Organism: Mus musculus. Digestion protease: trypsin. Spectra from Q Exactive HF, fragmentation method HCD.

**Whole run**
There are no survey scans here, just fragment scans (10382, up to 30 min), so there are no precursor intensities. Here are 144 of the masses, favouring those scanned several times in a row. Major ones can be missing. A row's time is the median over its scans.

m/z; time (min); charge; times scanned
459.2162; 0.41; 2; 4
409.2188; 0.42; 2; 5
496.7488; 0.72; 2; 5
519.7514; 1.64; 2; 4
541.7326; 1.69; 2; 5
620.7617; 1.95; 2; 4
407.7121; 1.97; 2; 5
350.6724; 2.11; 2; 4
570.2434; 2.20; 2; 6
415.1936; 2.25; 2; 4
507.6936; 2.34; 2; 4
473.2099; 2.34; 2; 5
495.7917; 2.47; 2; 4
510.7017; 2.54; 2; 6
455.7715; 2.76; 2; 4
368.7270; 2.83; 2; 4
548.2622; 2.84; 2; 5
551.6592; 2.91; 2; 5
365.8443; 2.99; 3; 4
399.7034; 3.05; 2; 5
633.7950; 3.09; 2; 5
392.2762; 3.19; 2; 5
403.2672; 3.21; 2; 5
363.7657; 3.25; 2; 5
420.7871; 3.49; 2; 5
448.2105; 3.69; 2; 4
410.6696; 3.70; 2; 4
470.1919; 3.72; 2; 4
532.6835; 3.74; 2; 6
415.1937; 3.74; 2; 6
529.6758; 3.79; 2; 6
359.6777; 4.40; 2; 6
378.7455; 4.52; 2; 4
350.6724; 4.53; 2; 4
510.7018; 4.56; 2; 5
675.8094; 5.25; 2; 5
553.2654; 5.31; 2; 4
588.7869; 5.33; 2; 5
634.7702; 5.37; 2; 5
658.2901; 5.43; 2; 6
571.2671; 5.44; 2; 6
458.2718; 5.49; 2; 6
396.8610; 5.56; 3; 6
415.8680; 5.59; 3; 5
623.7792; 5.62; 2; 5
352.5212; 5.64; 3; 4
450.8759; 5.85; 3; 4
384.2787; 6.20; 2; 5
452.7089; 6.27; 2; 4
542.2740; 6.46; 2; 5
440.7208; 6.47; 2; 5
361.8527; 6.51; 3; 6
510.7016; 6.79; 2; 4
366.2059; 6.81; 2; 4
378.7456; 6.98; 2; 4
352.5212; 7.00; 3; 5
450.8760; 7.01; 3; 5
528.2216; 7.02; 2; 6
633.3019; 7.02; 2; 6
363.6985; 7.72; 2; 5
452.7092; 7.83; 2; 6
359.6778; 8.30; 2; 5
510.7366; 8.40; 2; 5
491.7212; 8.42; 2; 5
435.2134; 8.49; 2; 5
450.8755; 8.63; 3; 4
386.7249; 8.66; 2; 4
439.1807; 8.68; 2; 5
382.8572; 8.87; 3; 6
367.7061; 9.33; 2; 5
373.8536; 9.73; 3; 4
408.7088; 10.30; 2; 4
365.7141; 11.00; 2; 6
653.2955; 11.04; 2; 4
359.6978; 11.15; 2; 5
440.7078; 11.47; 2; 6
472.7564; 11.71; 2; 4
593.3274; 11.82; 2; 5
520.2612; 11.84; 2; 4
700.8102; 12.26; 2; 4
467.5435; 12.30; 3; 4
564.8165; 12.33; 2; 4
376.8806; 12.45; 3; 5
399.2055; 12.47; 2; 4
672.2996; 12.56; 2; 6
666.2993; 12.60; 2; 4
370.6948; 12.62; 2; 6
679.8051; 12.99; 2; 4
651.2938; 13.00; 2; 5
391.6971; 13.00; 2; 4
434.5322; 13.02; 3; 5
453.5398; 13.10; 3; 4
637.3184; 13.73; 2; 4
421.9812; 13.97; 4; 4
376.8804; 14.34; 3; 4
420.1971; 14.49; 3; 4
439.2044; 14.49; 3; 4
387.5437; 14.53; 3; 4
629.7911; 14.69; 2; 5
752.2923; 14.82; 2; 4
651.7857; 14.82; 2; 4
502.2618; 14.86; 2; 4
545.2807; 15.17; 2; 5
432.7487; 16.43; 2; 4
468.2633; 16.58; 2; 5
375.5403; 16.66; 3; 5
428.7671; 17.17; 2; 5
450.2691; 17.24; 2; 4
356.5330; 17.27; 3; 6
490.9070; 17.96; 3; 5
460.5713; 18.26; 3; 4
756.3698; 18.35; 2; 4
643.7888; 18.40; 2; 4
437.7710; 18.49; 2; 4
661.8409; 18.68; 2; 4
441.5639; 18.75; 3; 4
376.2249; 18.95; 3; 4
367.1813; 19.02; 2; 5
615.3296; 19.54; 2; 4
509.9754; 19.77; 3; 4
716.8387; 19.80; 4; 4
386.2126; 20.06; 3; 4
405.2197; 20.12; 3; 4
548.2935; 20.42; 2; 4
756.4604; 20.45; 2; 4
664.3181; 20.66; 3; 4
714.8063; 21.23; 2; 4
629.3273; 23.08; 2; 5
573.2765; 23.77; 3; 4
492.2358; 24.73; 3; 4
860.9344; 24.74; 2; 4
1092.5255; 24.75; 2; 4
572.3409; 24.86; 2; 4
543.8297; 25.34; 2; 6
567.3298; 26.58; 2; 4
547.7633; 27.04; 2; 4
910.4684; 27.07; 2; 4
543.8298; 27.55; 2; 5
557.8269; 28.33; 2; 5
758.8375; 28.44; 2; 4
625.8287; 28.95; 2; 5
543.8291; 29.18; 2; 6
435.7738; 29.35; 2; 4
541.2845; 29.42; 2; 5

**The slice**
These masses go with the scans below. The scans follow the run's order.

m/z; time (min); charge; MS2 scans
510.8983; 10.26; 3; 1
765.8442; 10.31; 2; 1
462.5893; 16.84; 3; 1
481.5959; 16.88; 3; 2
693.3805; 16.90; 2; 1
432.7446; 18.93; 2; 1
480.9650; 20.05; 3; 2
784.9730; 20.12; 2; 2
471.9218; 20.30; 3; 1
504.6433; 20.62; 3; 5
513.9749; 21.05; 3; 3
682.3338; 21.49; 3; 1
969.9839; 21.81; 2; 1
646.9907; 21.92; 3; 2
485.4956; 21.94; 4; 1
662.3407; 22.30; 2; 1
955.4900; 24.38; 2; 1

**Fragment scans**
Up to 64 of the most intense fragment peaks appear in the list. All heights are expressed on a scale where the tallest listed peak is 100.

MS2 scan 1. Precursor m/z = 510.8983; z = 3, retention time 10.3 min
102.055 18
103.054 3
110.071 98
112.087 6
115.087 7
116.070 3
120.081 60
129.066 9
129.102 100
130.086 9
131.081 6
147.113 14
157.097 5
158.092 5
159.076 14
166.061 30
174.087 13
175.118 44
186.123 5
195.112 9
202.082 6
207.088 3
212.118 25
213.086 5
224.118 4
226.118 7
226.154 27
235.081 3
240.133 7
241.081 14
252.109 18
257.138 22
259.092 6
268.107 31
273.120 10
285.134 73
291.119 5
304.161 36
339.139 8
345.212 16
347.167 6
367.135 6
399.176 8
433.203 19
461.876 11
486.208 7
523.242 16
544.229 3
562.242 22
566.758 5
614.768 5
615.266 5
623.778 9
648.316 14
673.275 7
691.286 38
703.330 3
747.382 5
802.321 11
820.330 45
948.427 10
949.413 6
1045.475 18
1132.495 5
Fragment annotation: 175.118 = y1 +R | 304.161 = y2 +E | 433.203 = y3 +E | 562.242 = y4 +E | 691.286 = y5 +E | 820.330 = y6 +E | 948.427 = y7 +K | 1045.475 = y8 +P | 523.242 = y8++ | 566.758 = y9++ +S | 623.778 = y10++ +N | 461.876 = y11+++ +H | 285.134 = b2 +FH | 399.176 = b3 +N | 486.208 = b4 +S | 158.092 = y1-NH3 | 544.229 = y4-H2O | 673.275 = y5-H2O | 802.321 = y6-H2O | 614.768 = y10-H2O++ | 615.266 = y10-NH3++ | 257.138 = a2 | 174.087 = NS-CO internal | 202.082 = NS internal | 226.154 = PK internal | 241.081 = EE-H2O internal | 252.109 = HN internal | 259.092 = EE internal | 339.139 = HNS internal | 102.055 = E immonium | 110.071 = H immonium | 112.087 = R-NH3 immonium | 120.081 = F immonium
Best candidate: FHNSPKEEEEER
Estimated confidence: very strong, 99%

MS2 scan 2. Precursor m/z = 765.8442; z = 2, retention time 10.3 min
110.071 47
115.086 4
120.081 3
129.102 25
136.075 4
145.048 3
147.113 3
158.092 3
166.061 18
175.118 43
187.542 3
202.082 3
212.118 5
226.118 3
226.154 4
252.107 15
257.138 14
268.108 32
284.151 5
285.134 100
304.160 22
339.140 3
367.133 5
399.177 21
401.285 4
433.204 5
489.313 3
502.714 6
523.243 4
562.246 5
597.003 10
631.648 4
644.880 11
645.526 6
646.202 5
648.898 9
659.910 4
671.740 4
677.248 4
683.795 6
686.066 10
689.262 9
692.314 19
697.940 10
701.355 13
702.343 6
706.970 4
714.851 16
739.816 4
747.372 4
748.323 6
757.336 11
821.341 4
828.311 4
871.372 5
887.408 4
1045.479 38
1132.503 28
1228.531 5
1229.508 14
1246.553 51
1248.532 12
The same neutral mass as scan 1, at another charge and at about the same time. Shared peaks include scan 1's b2, b3, y1, y2, y3, y4, y8 and y8++.
Fragment annotation: 175.118 = y1 +R | 304.160 = y2 +E | 433.204 = y3 +E | 562.246 = y4 +E | 1045.479 = y8 | 523.243 = y8++ | 1132.503 = y9 +S | 1246.553 = y10 +N | 692.314 = y11++ +H | 285.134 = b2 +FH | 399.177 = b3 +N | 158.092 = y1-NH3 | 1228.531 = y10-H2O | 683.795 = y11-NH3++ | 257.138 = a2 | 757.336 = parent-NH3++ | 202.082 = NS internal | 226.154 = PK internal | 252.107 = HN internal | 339.140 = HNS internal | 110.071 = H immonium | 120.081 = F immonium
Best candidate: FHNSPKEEEEER
Estimated confidence: very strong, 99%

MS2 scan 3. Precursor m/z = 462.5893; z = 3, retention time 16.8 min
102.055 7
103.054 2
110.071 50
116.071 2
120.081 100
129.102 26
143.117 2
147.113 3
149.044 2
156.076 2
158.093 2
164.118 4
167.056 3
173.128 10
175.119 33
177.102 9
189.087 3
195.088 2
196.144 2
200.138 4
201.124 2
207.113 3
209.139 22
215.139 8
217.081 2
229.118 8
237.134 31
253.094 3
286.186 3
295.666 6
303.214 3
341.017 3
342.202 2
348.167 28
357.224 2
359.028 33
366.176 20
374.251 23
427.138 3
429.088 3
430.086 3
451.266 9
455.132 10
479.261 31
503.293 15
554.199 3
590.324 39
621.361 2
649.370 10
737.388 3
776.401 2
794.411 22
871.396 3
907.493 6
Fragment annotation: 175.119 = y1 +R | 303.214 = y2 +K | 374.251 = y3 +A | 503.293 = y4 +E | 590.324 = y5 +S | 295.666 = y5++ | 737.388 = y6 +F | 794.411 = y7 +G | 907.493 = y8 +L | 237.134 = b2 +HV | 366.176 = b3 +E | 479.261 = b4 +I | 649.370 = b6 +LG | 158.093 = y1-NH3 | 286.186 = y2-NH3 | 357.224 = y3-NH3 | 776.401 = y7-H2O | 348.167 = b3-H2O | 209.139 = a2 | 451.266 = a4 | 189.087 = SE-CO internal | 200.138 = AK internal | 201.124 = VE-CO internal | 217.081 = SE internal | 229.118 = VE internal | 342.202 = VEI internal | 102.055 = E immonium | 110.071 = H immonium | 120.081 = F immonium
Best candidate: HVEILGFSEAKR
Estimated confidence: very strong, 99%

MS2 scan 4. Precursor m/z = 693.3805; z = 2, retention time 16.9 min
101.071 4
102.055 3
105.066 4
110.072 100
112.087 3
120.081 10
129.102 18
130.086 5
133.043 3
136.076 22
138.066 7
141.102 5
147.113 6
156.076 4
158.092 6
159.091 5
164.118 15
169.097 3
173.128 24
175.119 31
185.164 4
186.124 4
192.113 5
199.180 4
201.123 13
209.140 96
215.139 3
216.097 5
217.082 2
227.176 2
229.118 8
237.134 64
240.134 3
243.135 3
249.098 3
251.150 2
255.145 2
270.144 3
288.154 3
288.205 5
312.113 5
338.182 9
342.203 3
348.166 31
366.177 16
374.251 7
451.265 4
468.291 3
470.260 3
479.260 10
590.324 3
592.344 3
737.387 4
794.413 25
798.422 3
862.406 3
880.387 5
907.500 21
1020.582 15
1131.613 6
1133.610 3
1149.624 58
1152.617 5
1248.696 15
The same neutral mass as scan 3, at another charge and at about the same time. Recurring here: that scan's b3, b4, y1, y3, y5, y6, y7 and y8.
Fragment annotation: 175.119 = y1 +R | 374.251 = y3 +AK | 590.324 = y5 +SE | 737.387 = y6 +F | 794.413 = y7 +G | 907.500 = y8 +L | 1020.582 = y9 +I | 1149.624 = y10 +E | 1248.696 = y11 +V | 237.134 = b2 +HV | 366.177 = b3 +E | 479.260 = b4 +I | 592.344 = b5 +L | 158.092 = y1-NH3 | 1131.613 = y10-H2O | 348.166 = b3-H2O | 209.140 = a2 | 338.182 = a3 | 451.265 = a4 | 199.180 = IL-CO internal | 201.123 = VE-CO internal | 215.139 = EI-CO internal | 217.082 = SE internal | 227.176 = IL internal | 229.118 = VE internal | 243.135 = EI internal | 342.203 = VEI internal | 102.055 = E immonium | 110.072 = H immonium | 112.087 = R-NH3 immonium | 120.081 = F immonium
Best candidate: HVEILGFSEAKR
Estimated confidence: very strong, 99%

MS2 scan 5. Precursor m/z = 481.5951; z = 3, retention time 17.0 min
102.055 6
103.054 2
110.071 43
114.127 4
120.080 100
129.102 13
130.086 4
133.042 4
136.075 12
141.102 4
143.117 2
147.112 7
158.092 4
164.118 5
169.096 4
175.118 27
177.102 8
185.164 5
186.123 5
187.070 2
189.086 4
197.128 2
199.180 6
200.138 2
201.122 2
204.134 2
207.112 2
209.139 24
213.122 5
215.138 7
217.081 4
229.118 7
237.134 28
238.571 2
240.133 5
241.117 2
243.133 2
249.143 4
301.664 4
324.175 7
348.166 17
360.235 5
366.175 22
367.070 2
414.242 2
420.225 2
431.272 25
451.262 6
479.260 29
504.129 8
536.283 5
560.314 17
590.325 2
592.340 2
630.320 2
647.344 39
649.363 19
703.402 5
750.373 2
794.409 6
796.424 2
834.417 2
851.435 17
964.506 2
Compared with scan 4, the neutral mass is about 57.02 Da heavier. The peaks in common include scan 4's b2, b3, b4, b5 and y1. Shifted by that mass: that scan's y3 to 431.272, y5 to 647.344, y6 to 794.409, y7 to 851.435, y8 to 964.506.
Fragment annotation: 175.118 = y1 +R | 360.235 = y2 +K[+57.0215] | 431.272 = y3 +A | 560.314 = y4 +E | 647.344 = y5 +S | 324.175 = y5++ | 794.409 = y6 +F | 851.435 = y7 +G | 964.506 = y8 +L | 237.134 = b2 +HV | 366.175 = b3 +E | 479.260 = b4 +I | 240.133 = b4++ | 592.340 = b5 +L | 649.363 = b6 +G | 796.424 = b7 +F | 158.092 = y1-NH3 | 414.242 = y3-NH3 | 630.320 = y5-NH3 | 834.417 = y7-NH3 | 348.166 = b3-H2O | 209.139 = a2 | 451.262 = a4 | 189.086 = SE-CO internal | 201.122 = VE-CO internal | 215.138 = EI-CO internal | 217.081 = SE internal | 229.118 = VE internal | 243.133 = EI internal | 102.055 = E immonium | 110.071 = H immonium | 120.080 = F immonium
Best candidate: HVEILGFSEAK[+57.0215]R
Estimated confidence: strong, 90%

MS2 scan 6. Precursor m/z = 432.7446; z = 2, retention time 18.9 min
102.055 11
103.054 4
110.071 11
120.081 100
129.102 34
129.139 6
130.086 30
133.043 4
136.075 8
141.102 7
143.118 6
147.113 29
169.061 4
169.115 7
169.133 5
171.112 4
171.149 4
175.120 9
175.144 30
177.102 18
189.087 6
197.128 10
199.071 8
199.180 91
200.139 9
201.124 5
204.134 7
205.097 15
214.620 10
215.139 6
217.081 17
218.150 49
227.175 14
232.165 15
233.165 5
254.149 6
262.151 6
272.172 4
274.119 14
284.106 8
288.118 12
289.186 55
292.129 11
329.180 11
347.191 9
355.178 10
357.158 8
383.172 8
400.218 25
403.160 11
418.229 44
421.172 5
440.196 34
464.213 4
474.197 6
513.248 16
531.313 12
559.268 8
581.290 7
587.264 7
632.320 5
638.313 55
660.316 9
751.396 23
Fragment annotation: 147.113 = y1 +K | 218.150 = y2 +A | 347.191 = y3 +E | 581.290 = y5 +FS | 638.313 = y6 +G | 751.396 = y7 +L | 227.175 = b2 +IL | 129.102 = y1-H2O | 130.086 = y1-NH3 | 200.139 = y2-H2O | 201.124 = y2-NH3 | 329.180 = y3-H2O | 199.180 = a2 | 143.118 = LG-CO internal | 171.112 = LG internal | 177.102 = GF-CO internal | 189.087 = SE-CO internal | 199.071 = SE-H2O internal | 205.097 = GF internal | 217.081 = SE internal | 274.119 = GFS-H2O internal | 288.118 = SEA internal | 292.129 = GFS internal | 421.172 = GFSE internal | 102.055 = E immonium | 120.081 = F immonium
Best candidate: ILGFSEAK
Estimated confidence: very strong, 99%

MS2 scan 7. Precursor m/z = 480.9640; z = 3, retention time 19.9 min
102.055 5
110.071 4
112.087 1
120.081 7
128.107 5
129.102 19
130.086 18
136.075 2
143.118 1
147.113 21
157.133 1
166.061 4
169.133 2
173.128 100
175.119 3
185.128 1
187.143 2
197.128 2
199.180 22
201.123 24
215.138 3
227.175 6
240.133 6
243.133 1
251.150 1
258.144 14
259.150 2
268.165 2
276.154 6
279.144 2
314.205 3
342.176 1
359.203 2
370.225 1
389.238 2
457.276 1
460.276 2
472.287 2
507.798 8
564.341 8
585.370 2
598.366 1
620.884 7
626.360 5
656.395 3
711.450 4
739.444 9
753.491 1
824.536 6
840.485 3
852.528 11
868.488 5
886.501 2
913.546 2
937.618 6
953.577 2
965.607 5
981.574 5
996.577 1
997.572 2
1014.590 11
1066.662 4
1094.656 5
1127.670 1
Fragment annotation: 147.113 = y1 +K | 276.154 = y2 +E | 389.238 = y3 +L | 460.276 = y4 +A | 656.395 = y6 +PV | 913.546 = y8 +TR | 457.276 = y8++ | 1014.590 = y9 +T | 507.798 = y9++ | 1127.670 = y10 +I | 564.341 = y10++ | 620.884 = y11++ +L | 201.123 = b2 +SL | 314.205 = b3 +L | 129.102 = y1-H2O | 130.086 = y1-NH3 | 258.144 = y2-H2O | 996.577 = y9-H2O | 997.572 = y9-NH3 | 173.128 = a2 | 157.133 = AL-CO internal | 169.133 = PV-CO internal | 185.128 = AL internal | 187.143 = IT-CO internal | 197.128 = PV internal | 199.180 = LL-CO internal | 215.138 = IT internal | 227.175 = LL internal | 243.133 = LE internal | 268.165 = PVA internal | 359.203 = TTR internal | 472.287 = ITTR internal | 102.055 = E immonium | 112.087 = R-NH3 immonium
Best candidate: SLLITTRPVALEK
Estimated confidence: very strong, 99%

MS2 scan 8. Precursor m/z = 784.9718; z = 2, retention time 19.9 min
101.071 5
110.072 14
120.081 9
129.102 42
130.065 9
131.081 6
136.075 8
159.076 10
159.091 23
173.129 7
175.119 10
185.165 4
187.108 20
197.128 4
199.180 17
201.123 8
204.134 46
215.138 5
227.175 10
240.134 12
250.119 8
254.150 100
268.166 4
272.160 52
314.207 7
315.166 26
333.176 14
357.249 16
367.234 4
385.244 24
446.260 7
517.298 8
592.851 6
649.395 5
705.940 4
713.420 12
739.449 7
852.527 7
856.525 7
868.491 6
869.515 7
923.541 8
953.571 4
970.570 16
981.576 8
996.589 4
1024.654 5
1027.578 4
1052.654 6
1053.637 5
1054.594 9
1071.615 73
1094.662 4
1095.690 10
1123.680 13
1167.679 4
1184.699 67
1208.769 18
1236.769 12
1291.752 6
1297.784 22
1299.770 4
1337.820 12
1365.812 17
Fragment annotation: none made
Best candidate: unknown

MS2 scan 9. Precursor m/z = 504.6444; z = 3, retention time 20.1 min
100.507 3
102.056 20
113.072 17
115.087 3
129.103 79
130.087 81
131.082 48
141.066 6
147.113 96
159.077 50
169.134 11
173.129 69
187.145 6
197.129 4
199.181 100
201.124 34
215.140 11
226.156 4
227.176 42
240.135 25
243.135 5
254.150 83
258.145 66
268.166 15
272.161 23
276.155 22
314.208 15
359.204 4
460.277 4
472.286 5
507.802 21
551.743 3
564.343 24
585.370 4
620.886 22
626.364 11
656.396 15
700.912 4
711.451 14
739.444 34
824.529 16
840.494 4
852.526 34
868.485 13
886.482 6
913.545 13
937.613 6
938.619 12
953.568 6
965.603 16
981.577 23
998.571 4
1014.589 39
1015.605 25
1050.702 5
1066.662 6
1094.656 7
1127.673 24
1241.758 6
Compared with scan 7, the neutral mass is about 71.04 Da heavier. The peaks in common include that scan's y4, y6, y8, y9, y9++, y10, y10++ and y11++. Shifted by that mass: that scan's b2 to 272.161 (b3 here).
Fragment annotation: 147.113 = y1 +K | 276.155 = y2 +E | 460.277 = y4 +AL | 656.396 = y6 +PV | 913.545 = y8 +TR | 1014.589 = y9 +T | 507.802 = y9++ | 1127.673 = y10 +I | 564.343 = y10++ | 620.886 = y11++ +L | 159.077 = b2 +AS | 272.161 = b3 +L | 953.568 = b9 | 129.103 = y1-H2O | 130.087 = y1-NH3 | 258.145 = y2-H2O | 141.066 = b2-H2O | 254.150 = b3-H2O | 131.082 = a2 | 169.134 = PV-CO internal | 173.129 = SL-CO internal | 187.145 = IT-CO internal | 197.129 = PV internal | 199.181 = LL-CO internal | 201.124 = SL internal | 215.140 = IT internal | 227.176 = LL internal | 243.135 = LE internal | 268.166 = PVA internal | 314.208 = SLL internal | 359.204 = TTR internal | 472.286 = ITTR internal | 102.056 = E immonium
Best candidate: ASLLITTRPVALEK
Estimated confidence: very strong, 99%

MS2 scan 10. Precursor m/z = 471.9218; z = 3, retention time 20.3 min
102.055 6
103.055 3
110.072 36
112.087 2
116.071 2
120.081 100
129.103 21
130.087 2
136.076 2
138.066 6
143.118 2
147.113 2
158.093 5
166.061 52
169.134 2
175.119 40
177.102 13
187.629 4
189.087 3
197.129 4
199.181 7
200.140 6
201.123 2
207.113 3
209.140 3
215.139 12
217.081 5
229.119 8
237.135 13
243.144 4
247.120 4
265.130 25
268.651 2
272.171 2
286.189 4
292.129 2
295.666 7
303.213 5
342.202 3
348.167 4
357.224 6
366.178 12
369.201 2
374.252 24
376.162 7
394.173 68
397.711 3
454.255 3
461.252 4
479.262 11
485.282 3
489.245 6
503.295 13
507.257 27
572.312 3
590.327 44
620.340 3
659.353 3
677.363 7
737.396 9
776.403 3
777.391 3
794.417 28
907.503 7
Against scan 4, this peptide measures about 28.00 Da heavier. The peaks in common include scan 4's y1, y3, y5, y6, y7 and y8. Shifted by that mass: that scan's b2 to 265.130, b3 to 394.173, b4 to 507.257, b5 to 620.340.
Fragment annotation: 175.119 = y1 +R | 303.213 = y2 +K | 374.252 = y3 +A | 187.629 = y3++ | 503.295 = y4 +E | 590.327 = y5 +S | 295.666 = y5++ | 737.396 = y6 +F | 369.201 = y6++ | 794.417 = y7 +G | 397.711 = y7++ | 907.503 = y8 +L | 454.255 = y8++ | 166.061 = b1 +[+27.9949]-H | 265.130 = b2 +V | 394.173 = b3 +E | 507.257 = b4 +I | 620.340 = b5 +L | 677.363 = b6 +G | 158.093 = y1-NH3 | 286.189 = y2-NH3 | 357.224 = y3-NH3 | 485.282 = y4-H2O | 243.144 = y4-H2O++ | 572.312 = y5-H2O | 776.403 = y7-H2O | 777.391 = y7-NH3 | 247.120 = b2-H2O | 376.162 = b3-H2O | 489.245 = b4-H2O | 659.353 = b6-H2O | 138.066 = a1 | 237.135 = a2 | 366.178 = a3 | 479.262 = a4 | 189.087 = SE-CO internal | 200.140 = AK internal | 201.123 = VE-CO internal | 217.081 = SE internal | 229.119 = VE internal | 292.129 = GFS internal | 342.202 = VEI internal | 102.055 = E immonium | 110.072 = H immonium | 112.087 = R-NH3 immonium | 120.081 = F immonium
Best candidate: [+27.9949]-HVEILGFSEAKR
Estimated confidence: strong, 90%

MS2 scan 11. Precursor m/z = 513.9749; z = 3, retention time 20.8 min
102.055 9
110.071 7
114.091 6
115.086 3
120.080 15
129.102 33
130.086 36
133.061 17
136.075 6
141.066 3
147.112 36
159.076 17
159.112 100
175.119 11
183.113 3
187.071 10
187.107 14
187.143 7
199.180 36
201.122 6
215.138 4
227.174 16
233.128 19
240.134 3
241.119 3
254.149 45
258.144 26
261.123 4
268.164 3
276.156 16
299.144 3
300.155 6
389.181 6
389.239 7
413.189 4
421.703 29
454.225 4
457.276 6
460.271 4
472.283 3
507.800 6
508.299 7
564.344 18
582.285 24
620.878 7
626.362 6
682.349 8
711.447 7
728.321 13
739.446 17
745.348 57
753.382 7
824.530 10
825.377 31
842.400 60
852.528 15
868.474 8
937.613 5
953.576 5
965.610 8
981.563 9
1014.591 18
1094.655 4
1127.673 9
Relative to scan 9, the neutral mass is about 27.99 Da heavier. Recurring here: that scan's y1, y2, y4, y9, y9++, y10, y10++ and y11++. Moved by the same mass: scan 9's b2 to 187.071, b3 to 300.155, b9 to 981.563.
Fragment annotation: 147.112 = y1 +K | 276.156 = y2 +E | 389.239 = y3 +L | 460.271 = y4 +A | 457.276 = y8++ | 1014.591 = y9 +T | 507.800 = y9++ | 1127.673 = y10 +I | 564.344 = y10++ | 620.878 = y11++ +L | 187.071 = b2 +[+27.9949]-AS | 300.155 = b3 +L | 981.563 = b9 | 129.102 = y1-H2O | 130.086 = y1-NH3 | 258.144 = y2-H2O | 159.076 = a2 | 953.576 = a9 | 508.299 = parent-NH3+++ | 268.164 = PVA internal | 472.283 = ITTR internal | 102.055 = E immonium
Best candidate: [+27.9949]-ASLLITTRPVALEK
Estimated confidence: weak, 60%
Also possible: AS[+27.9949]LLITTRPVALEK - very weak, 10%

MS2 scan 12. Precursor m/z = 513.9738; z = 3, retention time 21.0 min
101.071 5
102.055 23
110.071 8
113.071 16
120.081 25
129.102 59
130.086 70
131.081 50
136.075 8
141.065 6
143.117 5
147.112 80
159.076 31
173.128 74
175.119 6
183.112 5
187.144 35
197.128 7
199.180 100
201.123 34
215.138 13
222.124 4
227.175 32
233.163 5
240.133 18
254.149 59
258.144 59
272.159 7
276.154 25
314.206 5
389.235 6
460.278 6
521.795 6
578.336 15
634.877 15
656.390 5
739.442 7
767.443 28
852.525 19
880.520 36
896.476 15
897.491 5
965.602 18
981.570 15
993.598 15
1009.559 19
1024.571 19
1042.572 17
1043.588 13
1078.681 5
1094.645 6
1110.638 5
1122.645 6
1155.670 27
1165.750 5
Fragment annotation: 147.112 = y1 +K | 276.154 = y2 +E | 389.235 = y3 +L | 460.278 = y4 +A | 656.390 = y6 +PV | 1042.572 = y9 +TT[+27.9949]R | 521.795 = y9++ | 1155.670 = y10 +I | 578.336 = y10++ | 634.877 = y11++ +L | 159.076 = b2 +AS | 272.159 = b3 +L | 981.570 = b9 | 129.102 = y1-H2O | 130.086 = y1-NH3 | 258.144 = y2-H2O | 1024.571 = y9-H2O | 141.065 = b2-H2O | 254.149 = b3-H2O | 131.081 = a2 | 173.128 = SL-CO internal | 183.112 = SL-H2O internal | 187.144 = IT-CO internal | 197.128 = PV internal | 199.180 = LL-CO internal | 201.123 = SL internal | 215.138 = IT internal | 227.175 = LL internal | 314.206 = SLL internal | 102.055 = E immonium
Best candidate: ASLLITT[+27.9949]RPVALEK
Estimated confidence: weak, 45%
Also possible: ASLLIT[+27.9949]TRPVALEK - weak, 40%

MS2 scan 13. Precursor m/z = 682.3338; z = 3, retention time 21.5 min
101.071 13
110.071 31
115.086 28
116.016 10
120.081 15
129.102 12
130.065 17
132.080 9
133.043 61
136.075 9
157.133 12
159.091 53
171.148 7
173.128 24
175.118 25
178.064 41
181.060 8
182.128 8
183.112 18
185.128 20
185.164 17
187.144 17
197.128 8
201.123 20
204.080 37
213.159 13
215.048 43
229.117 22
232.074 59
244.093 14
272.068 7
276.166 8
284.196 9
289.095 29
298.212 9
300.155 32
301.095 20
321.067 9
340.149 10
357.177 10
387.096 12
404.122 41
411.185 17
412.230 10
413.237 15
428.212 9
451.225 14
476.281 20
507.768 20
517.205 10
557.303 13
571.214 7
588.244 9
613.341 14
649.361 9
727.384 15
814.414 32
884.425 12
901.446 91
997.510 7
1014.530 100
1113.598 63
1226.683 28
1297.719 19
Fragment annotation: 175.118 = y1 +R | 276.166 = y2 +T | 476.281 = y4 +SL | 613.341 = y5 +H | 727.384 = y6 +N | 814.414 = y7 +S | 901.446 = y8 +S | 451.225 = y8++ | 1014.530 = y9 +L | 507.768 = y9++ | 1113.598 = y10 +V | 557.303 = y10++ | 1226.683 = y11 +L | 1297.719 = y12 +A | 649.361 = y12++ | 232.074 = b2 +AC[+57.0215] | 884.425 = y8-NH3 | 997.510 = y9-NH3 | 204.080 = a2 | 157.133 = LA-CO internal | 173.128 = LS-CO internal | 183.112 = LS-H2O internal | 185.128 = LA internal | 185.164 = LV-CO internal | 201.123 = LS internal | 213.159 = LV internal | 229.117 = DL internal | 244.093 = QD internal | 284.196 = ALV internal | 289.095 = C[+57.0215]Q internal | 298.212 = LAL internal | 300.155 = DLA internal | 321.067 = C[+57.0215]C[+57.0215] internal | 357.177 = QDL internal | 404.122 = C[+57.0215]QD internal | 413.237 = DLAL internal | 428.212 = QDLA internal | 517.205 = C[+57.0215]QDL internal | 101.071 = Q immonium | 110.071 = H immonium | 133.043 = C(cam) immonium
Best candidate: AC[+57.0215]C[+57.0215]QDLALVLSSNHSLTR
Estimated confidence: very strong, 99%

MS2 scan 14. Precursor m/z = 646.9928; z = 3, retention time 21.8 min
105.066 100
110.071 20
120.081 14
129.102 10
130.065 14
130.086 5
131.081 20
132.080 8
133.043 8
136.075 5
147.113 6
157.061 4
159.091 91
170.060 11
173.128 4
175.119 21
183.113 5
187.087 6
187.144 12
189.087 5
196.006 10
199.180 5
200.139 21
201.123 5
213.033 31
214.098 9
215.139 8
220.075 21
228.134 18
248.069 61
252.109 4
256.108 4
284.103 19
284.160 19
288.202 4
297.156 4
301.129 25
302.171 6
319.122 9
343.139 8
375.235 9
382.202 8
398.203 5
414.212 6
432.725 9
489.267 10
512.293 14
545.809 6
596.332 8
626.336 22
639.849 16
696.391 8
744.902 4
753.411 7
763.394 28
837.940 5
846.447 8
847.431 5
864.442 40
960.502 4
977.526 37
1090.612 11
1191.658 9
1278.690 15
Fragment annotation: 175.119 = y1 +R | 288.202 = y2 +L | 375.235 = y3 +S | 512.293 = y4 +H | 626.336 = y5 +N | 763.394 = y6 +H | 382.202 = y6++ | 864.442 = y7 +T | 432.725 = y7++ | 977.526 = y8 +L | 489.267 = y8++ | 1090.612 = y9 +I | 545.809 = y9++ | 1191.658 = y10 +T | 596.332 = y10++ | 1278.690 = y11 +S | 639.849 = y11++ | 696.391 = y12++ +L | 753.411 = y13++ +N | 846.447 = y14++ +W | 248.069 = b2 +SC[+57.0215] | 960.502 = y8-NH3 | 744.902 = y13-NH3++ | 837.940 = y14-NH3++ | 220.075 = a2 | 173.128 = LS-CO internal | 183.113 = LS-H2O internal | 187.144 = TI-CO internal | 189.087 = ST internal | 200.139 = NL-CO internal | 201.123 = LS internal | 215.139 = TI internal | 228.134 = NL internal | 252.109 = HN internal | 284.160 = LST-H2O internal | 301.129 = WN internal | 302.171 = LST internal | 414.212 = WNL internal | 110.071 = H immonium | 133.043 = C(cam) immonium | 159.091 = W immonium
Best candidate: SC[+57.0215]WNLSTILTHNHSLR
Estimated confidence: very strong, 99%

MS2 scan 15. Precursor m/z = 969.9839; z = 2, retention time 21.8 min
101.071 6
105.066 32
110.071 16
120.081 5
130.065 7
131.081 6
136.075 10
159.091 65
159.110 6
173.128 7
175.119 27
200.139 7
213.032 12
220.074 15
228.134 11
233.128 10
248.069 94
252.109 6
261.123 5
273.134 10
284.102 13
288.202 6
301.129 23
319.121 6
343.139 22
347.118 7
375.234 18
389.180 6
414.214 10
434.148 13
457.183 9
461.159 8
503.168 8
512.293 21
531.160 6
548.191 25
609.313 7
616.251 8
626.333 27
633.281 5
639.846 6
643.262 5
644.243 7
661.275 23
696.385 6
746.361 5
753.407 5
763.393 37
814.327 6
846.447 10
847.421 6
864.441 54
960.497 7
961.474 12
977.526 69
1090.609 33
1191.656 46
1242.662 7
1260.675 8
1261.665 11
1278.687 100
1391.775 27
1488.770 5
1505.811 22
The same neutral mass as scan 14, at another charge and at about the same time. The peaks in common include scan 14's y8, y9, y10, y11, y11++, y12++, y13++ and y14++.
Fragment annotation: 175.119 = y1 +R | 288.202 = y2 +L | 375.234 = y3 +S | 512.293 = y4 +H | 626.333 = y5 +N | 763.393 = y6 +H | 864.441 = y7 +T | 977.526 = y8 +L | 1090.609 = y9 +I | 1191.656 = y10 +T | 1278.687 = y11 +S | 639.846 = y11++ | 1391.775 = y12 +L | 696.385 = y12++ | 1505.811 = y13 +N | 753.407 = y13++ | 846.447 = y14++ +W | 248.069 = b2 +SC[+57.0215] | 434.148 = b3 +W | 548.191 = b4 +N | 661.275 = b5 +L | 609.313 = y5-NH3 | 746.361 = y6-NH3 | 847.421 = y7-NH3 | 960.497 = y8-NH3 | 1260.675 = y11-H2O | 1261.665 = y11-NH3 | 531.160 = b4-NH3 | 643.262 = b5-H2O | 644.243 = b5-NH3 | 220.074 = a2 | 633.281 = a5 | 961.474 = parent-NH3++ | 200.139 = NL-CO internal | 228.134 = NL internal | 252.109 = HN internal | 273.134 = WN-CO internal | 301.129 = WN internal | 319.121 = C[+57.0215]W-CO internal | 347.118 = C[+57.0215]W internal | 414.214 = WNL internal | 461.159 = C[+57.0215]WN internal | 110.071 = H immonium | 159.091 = W immonium
Best candidate: SC[+57.0215]WNLSTILTHNHSLR
Estimated confidence: very strong, 99%

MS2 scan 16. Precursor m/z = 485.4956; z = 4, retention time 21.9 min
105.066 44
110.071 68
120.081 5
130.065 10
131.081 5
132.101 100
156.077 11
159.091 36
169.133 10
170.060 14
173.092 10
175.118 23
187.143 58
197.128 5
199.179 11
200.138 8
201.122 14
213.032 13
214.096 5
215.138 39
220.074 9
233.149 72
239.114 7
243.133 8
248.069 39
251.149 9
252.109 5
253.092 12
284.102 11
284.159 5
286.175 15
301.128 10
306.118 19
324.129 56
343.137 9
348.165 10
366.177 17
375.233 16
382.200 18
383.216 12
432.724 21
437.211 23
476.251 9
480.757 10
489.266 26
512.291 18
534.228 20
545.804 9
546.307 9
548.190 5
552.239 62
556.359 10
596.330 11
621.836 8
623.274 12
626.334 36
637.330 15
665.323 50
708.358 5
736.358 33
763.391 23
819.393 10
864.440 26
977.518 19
Same neutral mass as scan 15, at another charge and at about the same time. Shared peaks include that scan's b4, y1, y3, y4, y5, y6, y7 and y8.
Fragment annotation: 175.118 = y1 +R | 375.233 = y3 +SL | 512.291 = y4 +H | 626.334 = y5 +N | 763.391 = y6 +H | 382.200 = y6++ | 864.440 = y7 +T | 432.724 = y7++ | 977.518 = y8 +L | 489.266 = y8++ | 545.804 = y9++ +I | 596.330 = y10++ +T | 248.069 = b2 +SC[+57.0215] | 548.190 = b4 +WN | 480.757 = y8-NH3++ | 220.074 = a2 | 110.071 = H immonium | 159.091 = W immonium | 546.307 = y9++ 13C
Best candidate: SC[+57.0215]WNLSTILTHNHSLR
Estimated confidence: very strong, 99%

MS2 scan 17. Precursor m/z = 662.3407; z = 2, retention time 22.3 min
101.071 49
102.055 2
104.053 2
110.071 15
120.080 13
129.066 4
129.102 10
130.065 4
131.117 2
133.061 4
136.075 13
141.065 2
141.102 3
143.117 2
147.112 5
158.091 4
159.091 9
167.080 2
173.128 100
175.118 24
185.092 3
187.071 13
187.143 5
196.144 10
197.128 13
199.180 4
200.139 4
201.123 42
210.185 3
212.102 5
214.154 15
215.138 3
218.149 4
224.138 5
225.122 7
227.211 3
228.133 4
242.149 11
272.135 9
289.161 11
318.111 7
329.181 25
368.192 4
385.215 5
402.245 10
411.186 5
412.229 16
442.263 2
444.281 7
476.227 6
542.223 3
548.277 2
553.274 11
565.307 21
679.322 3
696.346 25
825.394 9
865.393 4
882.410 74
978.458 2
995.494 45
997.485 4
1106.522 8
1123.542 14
Fragment annotation: 175.118 = y1 +R | 289.161 = y2 +N | 402.245 = y3 +L | 565.307 = y4 +Y | 696.346 = y5 +M | 825.394 = y6 +E | 882.410 = y7 +G | 995.494 = y8 +L | 1123.542 = y9 +Q | 201.123 = b2 +SL | 329.181 = b3 +Q | 442.263 = b4 +L | 158.091 = y1-NH3 | 272.135 = y2-NH3 | 385.215 = y3-NH3 | 548.277 = y4-NH3 | 679.322 = y5-NH3 | 1106.522 = y9-NH3 | 553.274 = y9-H2O++ | 173.128 = a2 | 187.071 = GE internal | 200.139 = LN-CO internal | 214.154 = LQ-CO internal | 228.133 = LN internal | 242.149 = LQ internal | 318.111 = GEM internal | 101.071 = Q immonium | 102.055 = E immonium | 104.053 = M immonium | 136.075 = Y immonium
Best candidate: SLQLGEMYLNR
Estimated confidence: very strong, 99%

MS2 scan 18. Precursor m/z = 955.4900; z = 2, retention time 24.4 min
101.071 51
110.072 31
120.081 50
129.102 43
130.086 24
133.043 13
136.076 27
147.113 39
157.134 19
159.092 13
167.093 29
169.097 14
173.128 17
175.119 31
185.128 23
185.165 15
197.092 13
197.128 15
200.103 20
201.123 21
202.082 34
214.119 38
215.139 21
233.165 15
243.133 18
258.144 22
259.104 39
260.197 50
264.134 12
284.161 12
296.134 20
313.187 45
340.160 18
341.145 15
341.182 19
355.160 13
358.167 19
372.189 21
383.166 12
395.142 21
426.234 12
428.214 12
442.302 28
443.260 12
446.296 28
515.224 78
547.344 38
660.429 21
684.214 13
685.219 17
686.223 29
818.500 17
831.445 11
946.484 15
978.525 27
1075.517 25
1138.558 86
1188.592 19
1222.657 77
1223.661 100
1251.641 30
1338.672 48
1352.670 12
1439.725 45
Fragment annotation: 147.113 = y1 +K | 260.197 = y2 +L | 446.296 = y4 +SV | 547.344 = y5 +T | 660.429 = y6 +L | 818.500 = y8 +SA | 978.525 = y9 +C[+57.0215] | 1138.558 = y10 +C[+57.0215] | 1251.641 = y11 +I | 1338.672 = y12 +S | 1439.725 = y13 +T | 214.119 = b2 +VN | 358.167 = b4 +SG | 129.102 = y1-H2O | 130.086 = y1-NH3 | 197.092 = b2-NH3 | 340.160 = b4-H2O | 341.145 = b4-NH3 | 946.484 = parent-H2O++ | 258.144 = SGL internal | 259.104 = NSG internal | 372.189 = NSGL internal | 133.043 = C(cam) immonium
Best candidate: VNSGLTSIC[+57.0215]C[+57.0215]SALTSVLK
Estimated confidence: very strong, 99%

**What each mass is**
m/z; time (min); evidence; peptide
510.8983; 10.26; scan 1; FHNSPKEEEEER
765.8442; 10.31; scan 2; FHNSPKEEEEER
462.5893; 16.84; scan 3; HVEILGFSEAKR
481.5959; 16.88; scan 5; HVEILGFSEAK[+57.0215]R
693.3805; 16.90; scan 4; HVEILGFSEAKR
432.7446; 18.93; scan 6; ILGFSEAK
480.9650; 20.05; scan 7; SLLITTRPVALEK
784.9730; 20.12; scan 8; unlabelled
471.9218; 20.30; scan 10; [+27.9949]-HVEILGFSEAKR
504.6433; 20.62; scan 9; ASLLITTRPVALEK
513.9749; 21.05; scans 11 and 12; [+27.9949]-ASLLITTRPVALEK (uncertain)
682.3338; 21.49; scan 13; AC[+57.0215]C[+57.0215]QDLALVLSSNHSLTR
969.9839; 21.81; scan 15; SC[+57.0215]WNLSTILTHNHSLR
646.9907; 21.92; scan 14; SC[+57.0215]WNLSTILTHNHSLR
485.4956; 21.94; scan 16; SC[+57.0215]WNLSTILTHNHSLR
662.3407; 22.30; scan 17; SLQLGEMYLNR
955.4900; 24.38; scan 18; VNSGLTSIC[+57.0215]C[+57.0215]SALTSVLK